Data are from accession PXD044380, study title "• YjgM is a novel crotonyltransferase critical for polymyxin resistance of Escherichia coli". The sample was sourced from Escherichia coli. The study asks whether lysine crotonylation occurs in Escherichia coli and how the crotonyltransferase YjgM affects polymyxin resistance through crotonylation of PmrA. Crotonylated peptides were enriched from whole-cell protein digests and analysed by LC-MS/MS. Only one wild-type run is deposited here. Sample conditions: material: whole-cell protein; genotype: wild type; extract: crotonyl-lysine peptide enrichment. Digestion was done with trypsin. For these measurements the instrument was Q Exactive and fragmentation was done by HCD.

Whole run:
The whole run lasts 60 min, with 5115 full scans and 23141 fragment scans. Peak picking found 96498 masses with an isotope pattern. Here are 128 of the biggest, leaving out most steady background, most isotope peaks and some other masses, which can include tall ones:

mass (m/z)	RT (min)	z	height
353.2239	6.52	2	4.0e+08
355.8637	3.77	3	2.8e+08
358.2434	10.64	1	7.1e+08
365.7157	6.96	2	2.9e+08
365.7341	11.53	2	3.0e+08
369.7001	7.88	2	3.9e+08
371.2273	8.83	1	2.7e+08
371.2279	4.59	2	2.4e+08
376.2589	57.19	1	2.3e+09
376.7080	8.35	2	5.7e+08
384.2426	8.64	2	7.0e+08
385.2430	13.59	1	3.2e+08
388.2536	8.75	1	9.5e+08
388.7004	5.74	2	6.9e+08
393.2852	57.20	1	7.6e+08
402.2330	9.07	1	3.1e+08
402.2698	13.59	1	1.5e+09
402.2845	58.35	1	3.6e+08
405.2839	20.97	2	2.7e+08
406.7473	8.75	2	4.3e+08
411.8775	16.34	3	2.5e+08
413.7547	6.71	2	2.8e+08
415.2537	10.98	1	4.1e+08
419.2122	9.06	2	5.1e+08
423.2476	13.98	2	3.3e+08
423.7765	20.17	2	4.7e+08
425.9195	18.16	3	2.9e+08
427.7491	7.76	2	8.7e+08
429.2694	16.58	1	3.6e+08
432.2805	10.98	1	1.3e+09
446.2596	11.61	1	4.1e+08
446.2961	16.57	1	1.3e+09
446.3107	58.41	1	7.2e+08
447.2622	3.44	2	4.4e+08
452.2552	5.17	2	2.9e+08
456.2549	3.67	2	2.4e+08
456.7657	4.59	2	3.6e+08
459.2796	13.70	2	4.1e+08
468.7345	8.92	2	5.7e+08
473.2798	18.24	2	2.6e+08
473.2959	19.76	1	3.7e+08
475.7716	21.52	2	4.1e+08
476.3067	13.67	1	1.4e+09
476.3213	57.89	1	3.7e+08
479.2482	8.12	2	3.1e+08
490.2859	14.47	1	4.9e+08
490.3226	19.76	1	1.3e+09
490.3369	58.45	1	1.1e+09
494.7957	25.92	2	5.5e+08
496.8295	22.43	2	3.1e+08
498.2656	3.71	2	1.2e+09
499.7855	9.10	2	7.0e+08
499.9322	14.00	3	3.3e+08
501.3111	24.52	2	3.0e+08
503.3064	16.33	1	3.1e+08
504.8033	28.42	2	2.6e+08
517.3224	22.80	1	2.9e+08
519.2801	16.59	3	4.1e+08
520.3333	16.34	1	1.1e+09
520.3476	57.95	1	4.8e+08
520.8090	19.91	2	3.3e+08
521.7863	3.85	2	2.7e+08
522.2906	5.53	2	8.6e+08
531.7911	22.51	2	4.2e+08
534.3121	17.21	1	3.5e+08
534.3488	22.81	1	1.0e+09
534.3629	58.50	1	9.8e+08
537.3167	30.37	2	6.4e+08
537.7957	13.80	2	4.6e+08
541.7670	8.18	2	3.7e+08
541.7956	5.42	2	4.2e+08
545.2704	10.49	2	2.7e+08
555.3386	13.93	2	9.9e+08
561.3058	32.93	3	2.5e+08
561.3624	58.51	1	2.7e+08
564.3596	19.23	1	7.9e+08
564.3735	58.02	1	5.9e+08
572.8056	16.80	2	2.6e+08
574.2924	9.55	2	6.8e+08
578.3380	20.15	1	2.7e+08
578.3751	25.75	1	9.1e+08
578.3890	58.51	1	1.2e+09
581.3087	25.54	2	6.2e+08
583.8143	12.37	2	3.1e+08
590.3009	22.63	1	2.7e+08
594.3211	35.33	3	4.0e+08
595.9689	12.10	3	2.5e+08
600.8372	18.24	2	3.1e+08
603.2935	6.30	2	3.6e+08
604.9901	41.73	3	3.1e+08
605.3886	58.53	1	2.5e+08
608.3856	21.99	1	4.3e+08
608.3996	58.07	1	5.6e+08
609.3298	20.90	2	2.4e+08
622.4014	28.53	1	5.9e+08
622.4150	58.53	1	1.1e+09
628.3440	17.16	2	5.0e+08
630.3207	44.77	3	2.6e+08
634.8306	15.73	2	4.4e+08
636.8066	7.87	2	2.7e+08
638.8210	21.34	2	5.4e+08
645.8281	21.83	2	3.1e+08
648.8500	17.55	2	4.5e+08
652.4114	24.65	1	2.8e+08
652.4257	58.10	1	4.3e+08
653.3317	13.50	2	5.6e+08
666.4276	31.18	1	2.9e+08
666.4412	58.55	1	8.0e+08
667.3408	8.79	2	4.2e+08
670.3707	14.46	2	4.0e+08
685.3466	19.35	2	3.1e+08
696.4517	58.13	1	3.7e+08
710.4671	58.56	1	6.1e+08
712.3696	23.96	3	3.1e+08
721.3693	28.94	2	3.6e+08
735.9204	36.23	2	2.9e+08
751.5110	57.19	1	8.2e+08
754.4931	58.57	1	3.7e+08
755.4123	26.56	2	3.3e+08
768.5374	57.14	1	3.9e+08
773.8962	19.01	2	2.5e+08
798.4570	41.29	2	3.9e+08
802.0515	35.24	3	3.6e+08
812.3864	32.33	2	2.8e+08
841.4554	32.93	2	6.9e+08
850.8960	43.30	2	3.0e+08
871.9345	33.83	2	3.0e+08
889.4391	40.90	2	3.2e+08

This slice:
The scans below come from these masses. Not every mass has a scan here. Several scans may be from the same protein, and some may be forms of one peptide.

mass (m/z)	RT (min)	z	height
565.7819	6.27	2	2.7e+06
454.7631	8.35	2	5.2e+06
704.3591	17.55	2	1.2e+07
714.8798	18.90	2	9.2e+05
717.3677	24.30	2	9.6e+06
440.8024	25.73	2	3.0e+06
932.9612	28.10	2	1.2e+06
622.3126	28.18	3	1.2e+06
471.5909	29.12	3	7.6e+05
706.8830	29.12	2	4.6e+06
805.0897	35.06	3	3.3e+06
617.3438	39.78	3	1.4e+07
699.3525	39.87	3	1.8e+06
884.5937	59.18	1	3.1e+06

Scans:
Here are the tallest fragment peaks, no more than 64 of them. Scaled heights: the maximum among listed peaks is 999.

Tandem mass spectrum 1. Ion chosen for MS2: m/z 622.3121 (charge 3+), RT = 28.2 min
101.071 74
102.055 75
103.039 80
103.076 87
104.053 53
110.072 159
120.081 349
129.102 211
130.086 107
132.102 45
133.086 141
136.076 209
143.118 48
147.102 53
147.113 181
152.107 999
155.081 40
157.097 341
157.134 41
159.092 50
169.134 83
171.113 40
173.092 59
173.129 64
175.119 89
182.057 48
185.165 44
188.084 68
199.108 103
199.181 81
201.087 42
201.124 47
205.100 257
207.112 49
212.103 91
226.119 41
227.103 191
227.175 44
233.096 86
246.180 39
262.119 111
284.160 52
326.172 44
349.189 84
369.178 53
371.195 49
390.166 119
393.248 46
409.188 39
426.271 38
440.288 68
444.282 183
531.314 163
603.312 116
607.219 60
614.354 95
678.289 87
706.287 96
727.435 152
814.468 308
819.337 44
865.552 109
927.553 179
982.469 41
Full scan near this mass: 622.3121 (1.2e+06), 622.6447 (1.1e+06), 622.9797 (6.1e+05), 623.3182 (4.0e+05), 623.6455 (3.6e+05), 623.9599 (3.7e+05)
Likeliest peptide: TMPEYC(+57.02)GVISK(+68.03)SPTVK
Estimated probability: 99%
Close rivals: -
From: tRNA sulfurtransferase (thiI, P77718)
Identified fragments: 814.468 (y7), 205.100 (a2), 129.102 (y1-H2O), 136.076 (Y immonium), 444.282 (y4), 147.113 (y1), 927.553 (y8), 531.314 (y5), 727.435 (y6), 390.166 (int. PEY), 130.086 (y1-NH3), 706.287 (int. PEYC(+57.02)GV), 233.096 (b2), 102.055 (E immonium), 607.219 (int. PEYC(+57.02)G), 104.053 (M immonium), 371.195 (int. SK(+68.03)S), 246.180 (y2), 426.271 (y4-H2O)

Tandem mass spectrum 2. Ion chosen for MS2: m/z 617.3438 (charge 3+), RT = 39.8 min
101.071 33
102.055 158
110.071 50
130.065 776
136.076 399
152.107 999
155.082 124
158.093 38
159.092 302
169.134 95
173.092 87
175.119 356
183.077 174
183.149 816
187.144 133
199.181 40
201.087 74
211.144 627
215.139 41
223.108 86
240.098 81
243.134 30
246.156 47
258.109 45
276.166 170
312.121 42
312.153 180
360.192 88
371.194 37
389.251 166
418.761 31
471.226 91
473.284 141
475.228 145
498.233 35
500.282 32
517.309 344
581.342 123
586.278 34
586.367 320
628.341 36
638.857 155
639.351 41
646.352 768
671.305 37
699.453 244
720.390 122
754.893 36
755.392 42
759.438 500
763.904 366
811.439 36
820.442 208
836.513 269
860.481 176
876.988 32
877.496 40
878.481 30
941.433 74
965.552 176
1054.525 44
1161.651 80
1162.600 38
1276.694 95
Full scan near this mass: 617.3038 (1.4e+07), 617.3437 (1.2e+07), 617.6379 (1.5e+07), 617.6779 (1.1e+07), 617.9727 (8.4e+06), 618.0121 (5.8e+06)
Likeliest peptide: PLISYDK(+68.03)EHIINLAR
Estimated probability: 90%
Close rivals: -
From: tRNA sulfurtransferase (thiI, P77718)
Identified fragments: 183.149 (a2), 211.144 (b2), 136.076 (Y immonium), 763.904 (y12^2+), 175.119 (y1), 586.367 (y5), 836.513 (y7), 699.453 (y6), 820.442 (y13^2+), 312.153 (int. DK(+68.03)), 965.552 (y8), 102.055 (E immonium), 638.857 (y10^2+), 473.284 (y4), 581.342 (y9^2+), 720.390 (y11^2+), 1276.694 (y10), 110.071 (H immonium), 246.156 (y2), 755.392 (y12-NH3^2+), 877.496 (y14^2+ isotope), 158.093 (y1-NH3), 754.893 (y12-H2O^2+), 811.439 (y13-H2O^2+), 876.988 (y14^2+), 418.761 (y7^2+)

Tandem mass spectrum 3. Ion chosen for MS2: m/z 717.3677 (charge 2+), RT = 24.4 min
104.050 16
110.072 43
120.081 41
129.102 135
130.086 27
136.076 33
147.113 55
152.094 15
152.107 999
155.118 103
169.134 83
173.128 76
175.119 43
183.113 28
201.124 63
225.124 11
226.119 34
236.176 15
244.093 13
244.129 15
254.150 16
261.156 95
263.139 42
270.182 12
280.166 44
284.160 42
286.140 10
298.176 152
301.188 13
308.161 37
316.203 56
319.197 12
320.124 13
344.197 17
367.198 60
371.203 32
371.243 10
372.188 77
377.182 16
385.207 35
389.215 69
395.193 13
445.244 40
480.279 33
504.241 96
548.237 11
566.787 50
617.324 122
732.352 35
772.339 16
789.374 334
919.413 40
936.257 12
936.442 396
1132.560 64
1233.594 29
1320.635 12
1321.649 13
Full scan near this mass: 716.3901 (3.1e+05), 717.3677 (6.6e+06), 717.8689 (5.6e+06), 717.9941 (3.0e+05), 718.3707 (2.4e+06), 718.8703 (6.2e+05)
Likeliest peptide: LSTK(+68.03)FGDLDQNK
Estimated probability: 99%
Close rivals: -
From: tRNA sulfurtransferase (thiI, P77718)
Identified fragments: 936.442 (y8), 789.374 (y7), 298.176 (int. TK(+68.03)), 129.102 (y1-H2O), 617.324 (y5), 504.241 (y4), 261.156 (y2), 372.188 (y3-NH3), 173.128 (a2), 389.215 (y3), 1132.560 (y9), 201.124 (b2), 367.198 (int. STK(+68.03)-H2O), 316.203 (int. K(+68.03)F-CO), 147.113 (y1), 566.787 (y9^2+), 280.166 (int. TK(+68.03)-H2O), 284.160 (b3-H2O), 120.081 (F immonium), 445.244 (int. TK(+68.03)F), 919.413 (y8-NH3), 732.352 (y6), 385.207 (int. STK(+68.03)), 480.279 (b4-H2O), 371.203 (y3-H2O), 183.113 (b2-H2O), 130.086 (y1-NH3), 344.197 (int. K(+68.03)F), 244.129 (y2-NH3), 244.093 (int. DQ), 1321.649 (y11 isotope), 320.124 (int. FGD), 395.193 (y7^2+), 1320.635 (y11), 270.182 (int. TK(+68.03)-CO), 286.140 (int. GDL)

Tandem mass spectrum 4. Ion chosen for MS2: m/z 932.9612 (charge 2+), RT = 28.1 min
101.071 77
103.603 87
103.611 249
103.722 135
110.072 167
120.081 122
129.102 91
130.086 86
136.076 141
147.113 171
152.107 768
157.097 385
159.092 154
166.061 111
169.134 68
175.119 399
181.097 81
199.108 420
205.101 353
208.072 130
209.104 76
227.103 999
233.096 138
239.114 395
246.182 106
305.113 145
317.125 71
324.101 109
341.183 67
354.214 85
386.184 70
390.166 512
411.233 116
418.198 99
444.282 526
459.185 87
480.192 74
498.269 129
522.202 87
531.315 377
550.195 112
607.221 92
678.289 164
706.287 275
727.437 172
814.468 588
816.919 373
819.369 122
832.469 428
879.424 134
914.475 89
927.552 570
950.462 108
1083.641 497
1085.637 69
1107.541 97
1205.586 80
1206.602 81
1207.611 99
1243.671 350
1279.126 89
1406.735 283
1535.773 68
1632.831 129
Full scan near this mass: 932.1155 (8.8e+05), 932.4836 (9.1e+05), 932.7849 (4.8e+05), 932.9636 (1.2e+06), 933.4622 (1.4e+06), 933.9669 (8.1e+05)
The same neutral mass as scan 1, in a different charge state and at about the same time. Shared peaks include that scan's b2, y1, y2, y4, y5, y6, y7 and y8.
Likeliest peptide: TMPEYC(+57.02)GVISK(+68.03)SPTVK
Estimated probability: 99%
Close rivals: -
From: tRNA sulfurtransferase (thiI, P77718)
Identified fragments: 814.468 (y7), 927.552 (y8), 444.282 (y4), 390.166 (int. PEY), 1083.641 (y10), 531.315 (y5), 816.919 (y14^2+), 205.101 (a2), 1243.671 (y11), 1406.735 (y12), 706.287 (int. PEYC(+57.02)GV), 727.437 (y6), 147.113 (y1), 136.076 (Y immonium), 233.096 (b2), 1632.831 (y14), 550.195 (int. PEYC(+57.02)), 246.182 (y2), 607.221 (int. PEYC(+57.02)G), 129.102 (y1-H2O), 130.086 (y1-NH3), 480.192 (int. YC(+57.02)GV), 1535.773 (y13)

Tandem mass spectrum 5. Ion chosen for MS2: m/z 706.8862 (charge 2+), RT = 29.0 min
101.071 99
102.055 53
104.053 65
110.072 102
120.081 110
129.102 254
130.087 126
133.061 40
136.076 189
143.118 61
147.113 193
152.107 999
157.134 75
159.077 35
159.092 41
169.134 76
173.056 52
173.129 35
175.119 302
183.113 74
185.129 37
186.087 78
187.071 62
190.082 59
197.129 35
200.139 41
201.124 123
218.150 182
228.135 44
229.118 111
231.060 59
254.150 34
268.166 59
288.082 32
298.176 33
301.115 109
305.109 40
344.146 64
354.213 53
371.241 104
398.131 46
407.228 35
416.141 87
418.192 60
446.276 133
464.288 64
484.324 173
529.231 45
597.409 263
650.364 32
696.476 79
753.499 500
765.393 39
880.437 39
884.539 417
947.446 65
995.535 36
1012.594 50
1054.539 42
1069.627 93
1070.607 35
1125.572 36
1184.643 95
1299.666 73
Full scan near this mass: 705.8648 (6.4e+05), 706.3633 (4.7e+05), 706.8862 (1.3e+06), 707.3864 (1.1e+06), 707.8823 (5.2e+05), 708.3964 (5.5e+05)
Likeliest peptide: IDDGQMGVILK(+68.03)R
Estimated probability: 90%
Close rivals: -
From: tRNA sulfurtransferase (thiI, P77718)
Identified fragments: 753.499 (y6), 884.539 (y7), 175.119 (y1), 597.409 (y4), 484.324 (y3), 201.124 (a2), 229.118 (b2), 301.115 (int. DGQ), 371.241 (y2), 101.071 (Q immonium), 1184.643 (y10), 1069.627 (y9), 416.141 (int. DDGQ), 696.476 (y5), 1299.666 (y11), 104.053 (M immonium), 344.146 (b3), 354.213 (y2-NH3), 1012.594 (y8), 529.231 (b5), 288.082 (int. DDG)

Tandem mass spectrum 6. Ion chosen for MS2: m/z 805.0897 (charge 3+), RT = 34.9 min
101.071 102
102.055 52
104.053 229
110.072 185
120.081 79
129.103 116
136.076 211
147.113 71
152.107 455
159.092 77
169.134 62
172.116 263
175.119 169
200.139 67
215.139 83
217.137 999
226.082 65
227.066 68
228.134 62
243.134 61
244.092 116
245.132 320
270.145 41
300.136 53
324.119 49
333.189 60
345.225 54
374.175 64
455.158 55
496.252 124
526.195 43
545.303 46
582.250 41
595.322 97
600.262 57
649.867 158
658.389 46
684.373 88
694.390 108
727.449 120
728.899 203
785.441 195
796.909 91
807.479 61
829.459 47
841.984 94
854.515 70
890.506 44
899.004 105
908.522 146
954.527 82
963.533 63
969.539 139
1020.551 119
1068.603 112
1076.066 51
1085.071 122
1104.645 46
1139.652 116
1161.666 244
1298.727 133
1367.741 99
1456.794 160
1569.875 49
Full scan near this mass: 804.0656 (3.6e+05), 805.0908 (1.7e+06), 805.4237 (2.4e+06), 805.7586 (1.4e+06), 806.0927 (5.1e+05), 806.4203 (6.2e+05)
Likeliest peptide: MLEDQNLISAHGK(+68.03)TIVVYGTR
Estimated probability: 99%
Close rivals: -
From: cAMP-activated global transcriptional regulator CRP (crp, P0ACK0)
Identified fragments: 217.137 (a2), 245.132 (b2), 1161.666 (y10), 104.053 (M immonium), 136.076 (Y immonium), 728.899 (y13^2+), 785.441 (y14^2+), 110.072 (H immonium), 175.119 (y1), 1456.794 (y13), 649.867 (y11^2+), 908.522 (y8), 1298.727 (y11), 496.252 (y4), 1085.071 (y19^2+), 1020.551 (y18^2+), 244.092 (int. DQ), 694.390 (y6), 899.004 (y16^2+), 101.071 (Q immonium), 595.322 (y5), 841.984 (y15^2+), 215.139 (int. TI), 954.527 (y17-NH3^2+), 200.139 (int. NL-CO), 374.175 (b3), 228.134 (int. NL), 243.134 (int. LE), 807.479 (y7), 333.189 (y3), 102.055 (E immonium), 1076.066 (y19-H2O^2+), 1569.875 (y14), 1104.645 (y9), 890.506 (y8-H2O)

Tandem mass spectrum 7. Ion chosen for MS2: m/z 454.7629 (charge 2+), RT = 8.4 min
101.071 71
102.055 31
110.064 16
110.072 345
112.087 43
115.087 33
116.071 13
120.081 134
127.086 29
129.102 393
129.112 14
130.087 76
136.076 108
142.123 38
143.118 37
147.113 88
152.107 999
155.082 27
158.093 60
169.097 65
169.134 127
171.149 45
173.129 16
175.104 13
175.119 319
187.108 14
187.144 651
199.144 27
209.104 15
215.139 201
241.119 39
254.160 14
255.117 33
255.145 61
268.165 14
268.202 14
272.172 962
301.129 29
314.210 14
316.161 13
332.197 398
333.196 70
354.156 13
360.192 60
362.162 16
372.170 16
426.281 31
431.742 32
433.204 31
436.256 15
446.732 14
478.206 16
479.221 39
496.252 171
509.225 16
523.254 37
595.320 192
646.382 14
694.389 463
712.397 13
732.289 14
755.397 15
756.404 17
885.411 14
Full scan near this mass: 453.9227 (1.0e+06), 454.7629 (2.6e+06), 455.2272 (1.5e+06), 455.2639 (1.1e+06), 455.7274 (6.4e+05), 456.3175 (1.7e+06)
Against scan 6, the neutral mass is about 1504.74 Da lighter. The peaks in common include that scan's y1, y4, y5 and y6.
Likeliest peptide: TIVVYGTR
Estimated probability: 70%
Close rivals: -
From: cAMP-activated global transcriptional regulator CRP (crp, P0ACK0), if the peptide is right
Identified fragments: 187.144 (a2), 694.389 (y6), 175.119 (y1), 215.139 (b2), 595.320 (y5), 496.252 (y4), 136.076 (Y immonium), 158.093 (y1-NH3), 112.087 (R-NH3 immonium), 479.221 (y4-NH3), 129.112 (R immonium), 314.210 (b3), 316.161 (y3-NH3)

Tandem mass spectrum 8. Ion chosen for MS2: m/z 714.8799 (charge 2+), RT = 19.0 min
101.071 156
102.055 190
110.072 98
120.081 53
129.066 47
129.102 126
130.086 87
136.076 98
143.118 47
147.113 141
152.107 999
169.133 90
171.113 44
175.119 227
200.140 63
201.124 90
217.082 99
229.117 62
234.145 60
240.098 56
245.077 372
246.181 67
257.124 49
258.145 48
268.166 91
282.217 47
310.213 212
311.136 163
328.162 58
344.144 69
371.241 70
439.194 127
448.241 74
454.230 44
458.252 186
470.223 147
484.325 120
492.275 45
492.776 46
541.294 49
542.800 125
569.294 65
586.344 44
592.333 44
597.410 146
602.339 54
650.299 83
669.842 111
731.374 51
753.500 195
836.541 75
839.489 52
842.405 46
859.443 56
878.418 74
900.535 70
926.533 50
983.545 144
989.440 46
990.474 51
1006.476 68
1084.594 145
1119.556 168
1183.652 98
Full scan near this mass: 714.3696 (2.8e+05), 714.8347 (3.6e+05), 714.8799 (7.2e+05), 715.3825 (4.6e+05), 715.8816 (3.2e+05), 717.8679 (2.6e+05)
Relative to scan 5, this peptide measures about 15.99 Da heavier. Recurring here: that scan's b2, b3, y1, y2, y3, y4 and y6. Shifted by that mass: scan 5's y7 to 900.535.
Likeliest peptide: IDDGQM(+15.99)GVILK(+68.03)R
Estimated probability: 99%
Close rivals: -
From: tRNA sulfurtransferase (thiI, P77718)
Identified fragments: 175.119 (y1), 753.500 (y6), 101.071 (Q immonium), 597.410 (y4), 484.325 (y3), 201.124 (a2), 836.541 (y7-CH4SO), 900.535 (y7), 371.241 (y2), 344.144 (b3), 229.117 (b2)

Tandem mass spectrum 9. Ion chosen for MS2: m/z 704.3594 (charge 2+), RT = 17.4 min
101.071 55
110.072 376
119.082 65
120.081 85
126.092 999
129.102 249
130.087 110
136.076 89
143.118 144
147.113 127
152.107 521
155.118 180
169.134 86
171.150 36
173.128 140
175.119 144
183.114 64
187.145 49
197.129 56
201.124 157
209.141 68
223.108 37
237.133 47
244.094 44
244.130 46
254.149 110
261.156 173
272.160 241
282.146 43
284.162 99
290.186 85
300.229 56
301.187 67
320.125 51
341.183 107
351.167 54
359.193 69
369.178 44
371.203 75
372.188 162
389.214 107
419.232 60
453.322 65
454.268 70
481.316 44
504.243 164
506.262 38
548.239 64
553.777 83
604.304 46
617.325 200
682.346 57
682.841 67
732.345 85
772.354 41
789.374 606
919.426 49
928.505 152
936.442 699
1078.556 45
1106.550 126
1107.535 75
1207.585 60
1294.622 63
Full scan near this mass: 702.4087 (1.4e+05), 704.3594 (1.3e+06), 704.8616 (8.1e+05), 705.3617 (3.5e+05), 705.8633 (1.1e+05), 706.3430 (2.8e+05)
Against scan 3, the neutral mass is about 26.02 Da lighter. The peaks in common include scan 3's y1, y2, y3, y4, y5, y6, y7 and y8. Moved by the same mass, divided by the ion's charge: that scan's y9 to 1106.550, y9^2+ to 553.777, y11 to 1294.622.
Likeliest peptide: LSTK(+42.01)FGDLDQNK
Estimated probability: 90%
Close rivals: -
From: tRNA sulfurtransferase (thiI, P77718)
Identified fragments: 126.092 (K(ac)-NH3 immonium), 936.442 (y8), 789.374 (y7), 129.102 (y1-H2O), 272.160 (int. TK(+42.01)), 617.325 (y5), 261.156 (y2), 504.243 (y4), 372.188 (y3-NH3), 201.124 (b2), 143.118 (K(ac) immonium), 173.128 (a2), 147.113 (y1), 1106.550 (y9), 254.149 (int. TK(+42.01)-H2O), 130.087 (y1-NH3), 389.214 (y3), 341.183 (int. STK(+42.01)-H2O), 284.162 (b3-H2O), 120.081 (F immonium), 732.345 (y6), 553.777 (y9^2+), 371.203 (y3-H2O), 454.268 (b4-H2O), 359.193 (int. STK(+42.01)), 183.114 (b2-H2O), 1294.622 (y11), 419.232 (int. TK(+42.01)F), 1207.585 (y10), 101.071 (Q immonium), 320.125 (int. FGD), 604.304 (y10^2+), 244.130 (y2-NH3), 244.094 (int. DQ), 772.354 (y7-NH3), 506.262 (int. STK(+42.01)F)

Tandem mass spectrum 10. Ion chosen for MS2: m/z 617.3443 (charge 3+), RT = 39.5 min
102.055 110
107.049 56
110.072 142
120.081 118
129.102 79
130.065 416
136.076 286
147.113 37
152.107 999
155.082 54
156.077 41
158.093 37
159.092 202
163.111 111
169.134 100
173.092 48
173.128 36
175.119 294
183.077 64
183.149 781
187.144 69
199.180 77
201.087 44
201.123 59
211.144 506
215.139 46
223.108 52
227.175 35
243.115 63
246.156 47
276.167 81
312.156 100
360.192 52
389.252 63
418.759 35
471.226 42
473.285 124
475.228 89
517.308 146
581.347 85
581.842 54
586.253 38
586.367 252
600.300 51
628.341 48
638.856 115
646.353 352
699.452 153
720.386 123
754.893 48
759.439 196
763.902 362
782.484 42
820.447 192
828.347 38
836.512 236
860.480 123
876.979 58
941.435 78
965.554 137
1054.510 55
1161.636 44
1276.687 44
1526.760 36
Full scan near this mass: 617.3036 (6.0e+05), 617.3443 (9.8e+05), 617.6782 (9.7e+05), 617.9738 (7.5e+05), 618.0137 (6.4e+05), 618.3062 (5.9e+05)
Same precursor as scan 2 and at about the same time. Shared peaks include that scan's y7^2+, y8, y9^2+, y10^2+, y11^2+, y12^2+, y13^2+ and y14^2+.
Likeliest peptide: PLISYDK(+68.03)EHIINLAR
Estimated probability: 90%
Close rivals: -
From: tRNA sulfurtransferase (thiI, P77718)
Identified fragments: 183.149 (a2), 211.144 (b2), 763.902 (y12^2+), 175.119 (y1), 136.076 (Y immonium), 586.367 (y5), 836.512 (y7), 820.447 (y13^2+), 699.452 (y6), 110.072 (H immonium), 965.554 (y8), 473.285 (y4), 720.386 (y11^2+), 638.856 (y10^2+), 102.055 (E immonium), 312.156 (int. DK(+68.03)), 581.347 (y9^2+), 199.180 (int. LI-CO), 201.123 (int. IS), 876.979 (y14^2+), 754.893 (y12-H2O^2+), 246.156 (y2), 158.093 (y1-NH3), 173.128 (int. IS-CO), 227.175 (int. LI), 418.759 (y7^2+)

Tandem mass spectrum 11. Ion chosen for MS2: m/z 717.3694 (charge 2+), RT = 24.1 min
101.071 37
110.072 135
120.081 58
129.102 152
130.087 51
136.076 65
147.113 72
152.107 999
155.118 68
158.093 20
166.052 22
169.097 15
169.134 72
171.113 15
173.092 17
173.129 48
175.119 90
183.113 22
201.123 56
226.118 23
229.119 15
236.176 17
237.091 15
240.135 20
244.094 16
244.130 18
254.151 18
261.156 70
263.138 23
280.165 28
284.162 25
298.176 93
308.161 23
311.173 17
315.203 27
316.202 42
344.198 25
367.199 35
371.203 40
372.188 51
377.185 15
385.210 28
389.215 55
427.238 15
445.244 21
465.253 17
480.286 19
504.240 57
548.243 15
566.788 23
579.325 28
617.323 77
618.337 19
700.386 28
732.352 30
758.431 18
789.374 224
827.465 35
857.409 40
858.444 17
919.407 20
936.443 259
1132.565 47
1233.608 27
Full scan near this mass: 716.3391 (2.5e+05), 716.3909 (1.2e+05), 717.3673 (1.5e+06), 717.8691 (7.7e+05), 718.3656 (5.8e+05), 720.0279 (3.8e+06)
The same precursor as scan 3 and at about the same time. Recurring here: scan 3's y3, y4, y5, y6, y7, y8, y9 and y9^2+.
Likeliest peptide: LSTK(+68.03)FGDLDQNK
Estimated probability: 99%
Close rivals: -
From: tRNA sulfurtransferase (thiI, P77718)
Identified fragments: 936.443 (y8), 789.374 (y7), 129.102 (y1-H2O), 617.323 (y5), 147.113 (y1), 261.156 (y2), 120.081 (F immonium), 504.240 (y4), 201.123 (b2), 389.215 (y3), 372.188 (y3-NH3), 130.087 (y1-NH3), 173.129 (a2), 1132.565 (y9), 371.203 (y3-H2O), 101.071 (Q immonium), 367.199 (int. STK(+68.03)-H2O), 732.352 (y6), 385.210 (int. STK(+68.03)), 1233.608 (y10), 284.162 (b3-H2O), 566.788 (y9^2+), 183.113 (b2-H2O), 445.244 (int. TK(+68.03)F), 919.407 (y8-NH3), 480.286 (b4-H2O), 244.130 (y2-NH3), 427.238 (int. TK(+68.03)F-H2O)

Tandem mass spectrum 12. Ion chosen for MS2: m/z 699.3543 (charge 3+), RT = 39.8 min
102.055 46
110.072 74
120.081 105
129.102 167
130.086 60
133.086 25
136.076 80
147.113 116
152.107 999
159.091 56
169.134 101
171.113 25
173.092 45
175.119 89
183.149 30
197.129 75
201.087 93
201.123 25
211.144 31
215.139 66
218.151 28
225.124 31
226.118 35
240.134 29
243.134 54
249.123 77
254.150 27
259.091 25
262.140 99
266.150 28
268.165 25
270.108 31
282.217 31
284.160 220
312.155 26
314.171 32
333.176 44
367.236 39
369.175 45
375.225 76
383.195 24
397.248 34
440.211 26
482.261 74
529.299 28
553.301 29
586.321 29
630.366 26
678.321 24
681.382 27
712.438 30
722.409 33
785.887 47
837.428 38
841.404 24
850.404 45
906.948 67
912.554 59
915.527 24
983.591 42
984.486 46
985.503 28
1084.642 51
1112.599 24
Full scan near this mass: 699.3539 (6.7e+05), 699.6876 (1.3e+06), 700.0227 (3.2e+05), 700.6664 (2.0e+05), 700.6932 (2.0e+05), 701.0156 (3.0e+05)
Likeliest peptide: SK(+68.03)IEAEEEKFDFSILDK
Estimated probability: 99%
Close rivals: -
From: tRNA sulfurtransferase (thiI, P77718)
Identified fragments: 284.160 (b2), 129.102 (y1-H2O), 147.113 (y1), 120.081 (F immonium), 262.140 (y2), 375.225 (y3), 906.948 (y15^2+), 130.086 (y1-NH3), 785.887 (y13^2+), 102.055 (E immonium), 850.404 (y14^2+), 837.428 (y7), 397.248 (b3), 722.409 (y6), 314.171 (int. IEA), 266.150 (b2-H2O), 1112.599 (y9), 841.404 (y14-H2O^2+)

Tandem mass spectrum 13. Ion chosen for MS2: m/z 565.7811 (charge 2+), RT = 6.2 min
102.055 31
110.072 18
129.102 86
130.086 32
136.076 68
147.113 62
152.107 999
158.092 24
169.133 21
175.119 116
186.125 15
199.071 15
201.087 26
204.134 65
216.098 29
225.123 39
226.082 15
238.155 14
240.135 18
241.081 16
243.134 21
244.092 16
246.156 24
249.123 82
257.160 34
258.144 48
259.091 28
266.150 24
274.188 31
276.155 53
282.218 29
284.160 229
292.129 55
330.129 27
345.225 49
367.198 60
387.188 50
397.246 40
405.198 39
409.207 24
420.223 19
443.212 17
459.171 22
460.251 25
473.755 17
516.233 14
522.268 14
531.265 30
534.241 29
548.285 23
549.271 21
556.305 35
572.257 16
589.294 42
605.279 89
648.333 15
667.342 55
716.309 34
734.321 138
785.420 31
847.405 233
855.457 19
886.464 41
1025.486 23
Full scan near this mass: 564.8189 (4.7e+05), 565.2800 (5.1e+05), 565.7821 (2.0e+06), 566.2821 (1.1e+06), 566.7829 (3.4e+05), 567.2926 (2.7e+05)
Against scan 12, the neutral mass is about 965.49 Da lighter. Recurring here: that scan's b2, b3 and y1.
Likeliest peptide: SK(+68.03)IEAEEEK
Estimated probability: 99%
Close rivals: -
From: tRNA sulfurtransferase (thiI, P77718)
Identified fragments: 847.405 (y7), 284.160 (b2), 734.321 (y6), 605.279 (y5), 129.102 (y1-H2O), 147.113 (y1), 276.155 (y2), 387.188 (y3-H2O), 258.144 (y2-H2O), 397.246 (b3), 405.198 (y3), 716.309 (y6-H2O), 130.086 (y1-NH3), 102.055 (E immonium), 534.241 (y4), 330.129 (int. EAE), 266.150 (b2-H2O), 459.171 (int. EAEE), 443.212 (int. IEAE), 516.233 (y4-H2O), 522.268 (y8^2+)

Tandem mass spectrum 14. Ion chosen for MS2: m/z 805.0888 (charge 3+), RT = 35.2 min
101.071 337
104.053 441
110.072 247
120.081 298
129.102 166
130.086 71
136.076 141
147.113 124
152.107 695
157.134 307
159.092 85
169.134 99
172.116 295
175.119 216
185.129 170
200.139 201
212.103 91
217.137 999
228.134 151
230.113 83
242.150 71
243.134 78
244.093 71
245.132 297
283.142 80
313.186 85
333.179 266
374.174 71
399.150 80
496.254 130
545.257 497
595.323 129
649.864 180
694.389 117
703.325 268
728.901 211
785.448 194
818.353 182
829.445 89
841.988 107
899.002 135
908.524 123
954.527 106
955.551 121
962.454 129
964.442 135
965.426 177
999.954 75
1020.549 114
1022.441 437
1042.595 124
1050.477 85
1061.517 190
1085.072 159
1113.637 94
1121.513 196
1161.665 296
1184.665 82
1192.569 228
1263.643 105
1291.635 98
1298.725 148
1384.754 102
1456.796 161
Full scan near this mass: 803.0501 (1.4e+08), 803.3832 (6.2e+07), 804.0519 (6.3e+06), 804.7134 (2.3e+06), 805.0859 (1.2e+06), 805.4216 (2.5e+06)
The same precursor as scan 6 and at about the same time. The peaks in common include that scan's y11^2+, y13, y13^2+, y14^2+, y15^2+, y16^2+, y18^2+ and y19^2+.
Likeliest peptide: MLEDQNLISAHGK(+68.03)TIVVYGTR
Estimated probability: 99%
Close rivals: -
From: cAMP-activated global transcriptional regulator CRP (crp, P0ACK0)
Identified fragments: 217.137 (a2), 104.053 (M immonium), 101.071 (Q immonium), 245.132 (b2), 1161.665 (y10), 110.072 (H immonium), 175.119 (y1), 728.901 (y13^2+), 200.139 (int. NL-CO), 785.448 (y14^2+), 649.864 (y11^2+), 1456.796 (y13), 1085.072 (y19^2+), 228.134 (int. NL), 1298.725 (y11), 136.076 (Y immonium), 899.002 (y16^2+), 496.254 (y4), 595.323 (y5), 908.524 (y8), 694.389 (y6), 1020.549 (y18^2+), 841.988 (y15^2+), 954.527 (y17-NH3^2+), 243.134 (int. LE), 244.093 (int. DQ), 374.174 (b3)

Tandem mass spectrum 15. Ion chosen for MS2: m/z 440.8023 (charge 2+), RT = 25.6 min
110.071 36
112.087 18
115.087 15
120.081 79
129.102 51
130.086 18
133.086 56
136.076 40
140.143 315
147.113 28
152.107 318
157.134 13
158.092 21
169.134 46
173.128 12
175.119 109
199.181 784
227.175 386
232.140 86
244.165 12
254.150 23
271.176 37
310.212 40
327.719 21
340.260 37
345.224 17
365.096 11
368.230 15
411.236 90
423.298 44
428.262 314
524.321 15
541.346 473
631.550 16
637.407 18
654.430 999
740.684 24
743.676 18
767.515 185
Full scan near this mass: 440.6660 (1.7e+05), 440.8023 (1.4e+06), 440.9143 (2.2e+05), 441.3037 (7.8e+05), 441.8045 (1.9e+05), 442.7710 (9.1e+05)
Likeliest peptide: LLLIK(+68.03)GR
Estimated probability: 99%
Close rivals: -
From: tRNA sulfurtransferase (thiI, P77718)
Identified fragments: 654.430 (y5), 199.181 (a2), 541.346 (y4), 227.175 (b2), 428.262 (y3), 767.515 (y6), 175.119 (y1), 411.236 (y3-NH3), 232.140 (y2), 423.298 (int. LIK(+68.03)), 310.212 (int. IK(+68.03)), 340.260 (b3), 271.176 (y4^2+), 254.150 (int. K(+68.03)G), 158.092 (y1-NH3), 327.719 (y5^2+), 112.087 (R-NH3 immonium), 637.407 (y5-NH3), 524.321 (y4-NH3)

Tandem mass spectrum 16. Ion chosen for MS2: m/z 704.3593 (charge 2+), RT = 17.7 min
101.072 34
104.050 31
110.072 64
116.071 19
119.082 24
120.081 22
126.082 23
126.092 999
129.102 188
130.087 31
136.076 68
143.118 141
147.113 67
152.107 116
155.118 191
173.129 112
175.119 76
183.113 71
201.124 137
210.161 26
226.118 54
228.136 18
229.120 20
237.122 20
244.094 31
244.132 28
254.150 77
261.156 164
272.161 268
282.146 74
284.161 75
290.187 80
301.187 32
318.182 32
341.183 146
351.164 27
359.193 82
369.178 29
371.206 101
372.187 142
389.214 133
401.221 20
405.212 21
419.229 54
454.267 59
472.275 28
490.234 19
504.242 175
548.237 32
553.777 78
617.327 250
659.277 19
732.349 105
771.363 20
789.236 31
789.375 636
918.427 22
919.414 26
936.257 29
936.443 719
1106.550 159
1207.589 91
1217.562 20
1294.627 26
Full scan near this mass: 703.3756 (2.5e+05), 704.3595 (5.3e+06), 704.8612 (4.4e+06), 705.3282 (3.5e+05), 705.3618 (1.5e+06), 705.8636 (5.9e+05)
Same precursor as scan 9 and at about the same time. Recurring here: that scan's y5, y6, y7, y8, y9, y9^2+, y10 and y11.
Likeliest peptide: LSTK(+42.01)FGDLDQNK
Estimated probability: 90%
Close rivals: -
From: tRNA sulfurtransferase (thiI, P77718)
Identified fragments: 126.092 (K(ac)-NH3 immonium), 936.443 (y8), 789.375 (y7), 272.161 (int. TK(+42.01)), 617.327 (y5), 129.102 (y1-H2O), 504.242 (y4), 261.156 (y2), 1106.550 (y9), 341.183 (int. STK(+42.01)-H2O), 372.187 (y3-NH3), 143.118 (K(ac) immonium), 201.124 (b2), 389.214 (y3), 173.129 (a2), 732.349 (y6), 371.206 (y3-H2O), 1207.589 (y10), 359.193 (int. STK(+42.01)), 290.187 (int. K(+42.01)F-CO), 553.777 (y9^2+), 254.150 (int. TK(+42.01)-H2O), 284.161 (b3-H2O), 183.113 (b2-H2O), 147.113 (y1), 454.267 (b4-H2O), 419.229 (int. TK(+42.01)F), 101.072 (Q immonium), 318.182 (int. K(+42.01)F), 130.087 (y1-NH3), 244.094 (int. DQ), 244.132 (y2-NH3), 472.275 (b4), 919.414 (y8-NH3), 1294.627 (y11), 918.427 (y8-H2O), 120.081 (F immonium), 229.120 (int. DL), 401.221 (int. TK(+42.01)F-H2O), 771.363 (y7-H2O)

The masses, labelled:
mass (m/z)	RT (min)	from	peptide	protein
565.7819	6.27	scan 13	SK(+68.03)IEAEEEK	thiI
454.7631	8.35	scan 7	TIVVYGTR (uncertain)	crp, if the peptide is right
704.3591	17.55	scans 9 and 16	LSTK(+42.01)FGDLDQNK	thiI
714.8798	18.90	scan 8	IDDGQM(+15.99)GVILK(+68.03)R	thiI
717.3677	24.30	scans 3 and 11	LSTK(+68.03)FGDLDQNK	thiI
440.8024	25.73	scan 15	LLLIK(+68.03)GR	thiI
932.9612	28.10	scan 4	TMPEYC(+57.02)GVISK(+68.03)SPTVK	thiI
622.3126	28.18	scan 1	TMPEYC(+57.02)GVISK(+68.03)SPTVK	thiI
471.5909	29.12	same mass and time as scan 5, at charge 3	IDDGQMGVILK(+68.03)R	thiI
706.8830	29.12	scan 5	IDDGQMGVILK(+68.03)R	thiI
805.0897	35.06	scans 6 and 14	MLEDQNLISAHGK(+68.03)TIVVYGTR	crp
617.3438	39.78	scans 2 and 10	PLISYDK(+68.03)EHIINLAR	thiI
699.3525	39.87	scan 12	SK(+68.03)IEAEEEKFDFSILDK	thiI
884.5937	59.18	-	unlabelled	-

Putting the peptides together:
- Scans 1, 2, 3, 4, 5, 8, 9, 10, 11, 12, 13, 15 and 16: 7 peptides of tRNA sulfurtransferase (thiI, P77718). These scans cover residues 159-165, 255-266, 315-329, 339-354, 358-374 and 439-450 of its 482 residues.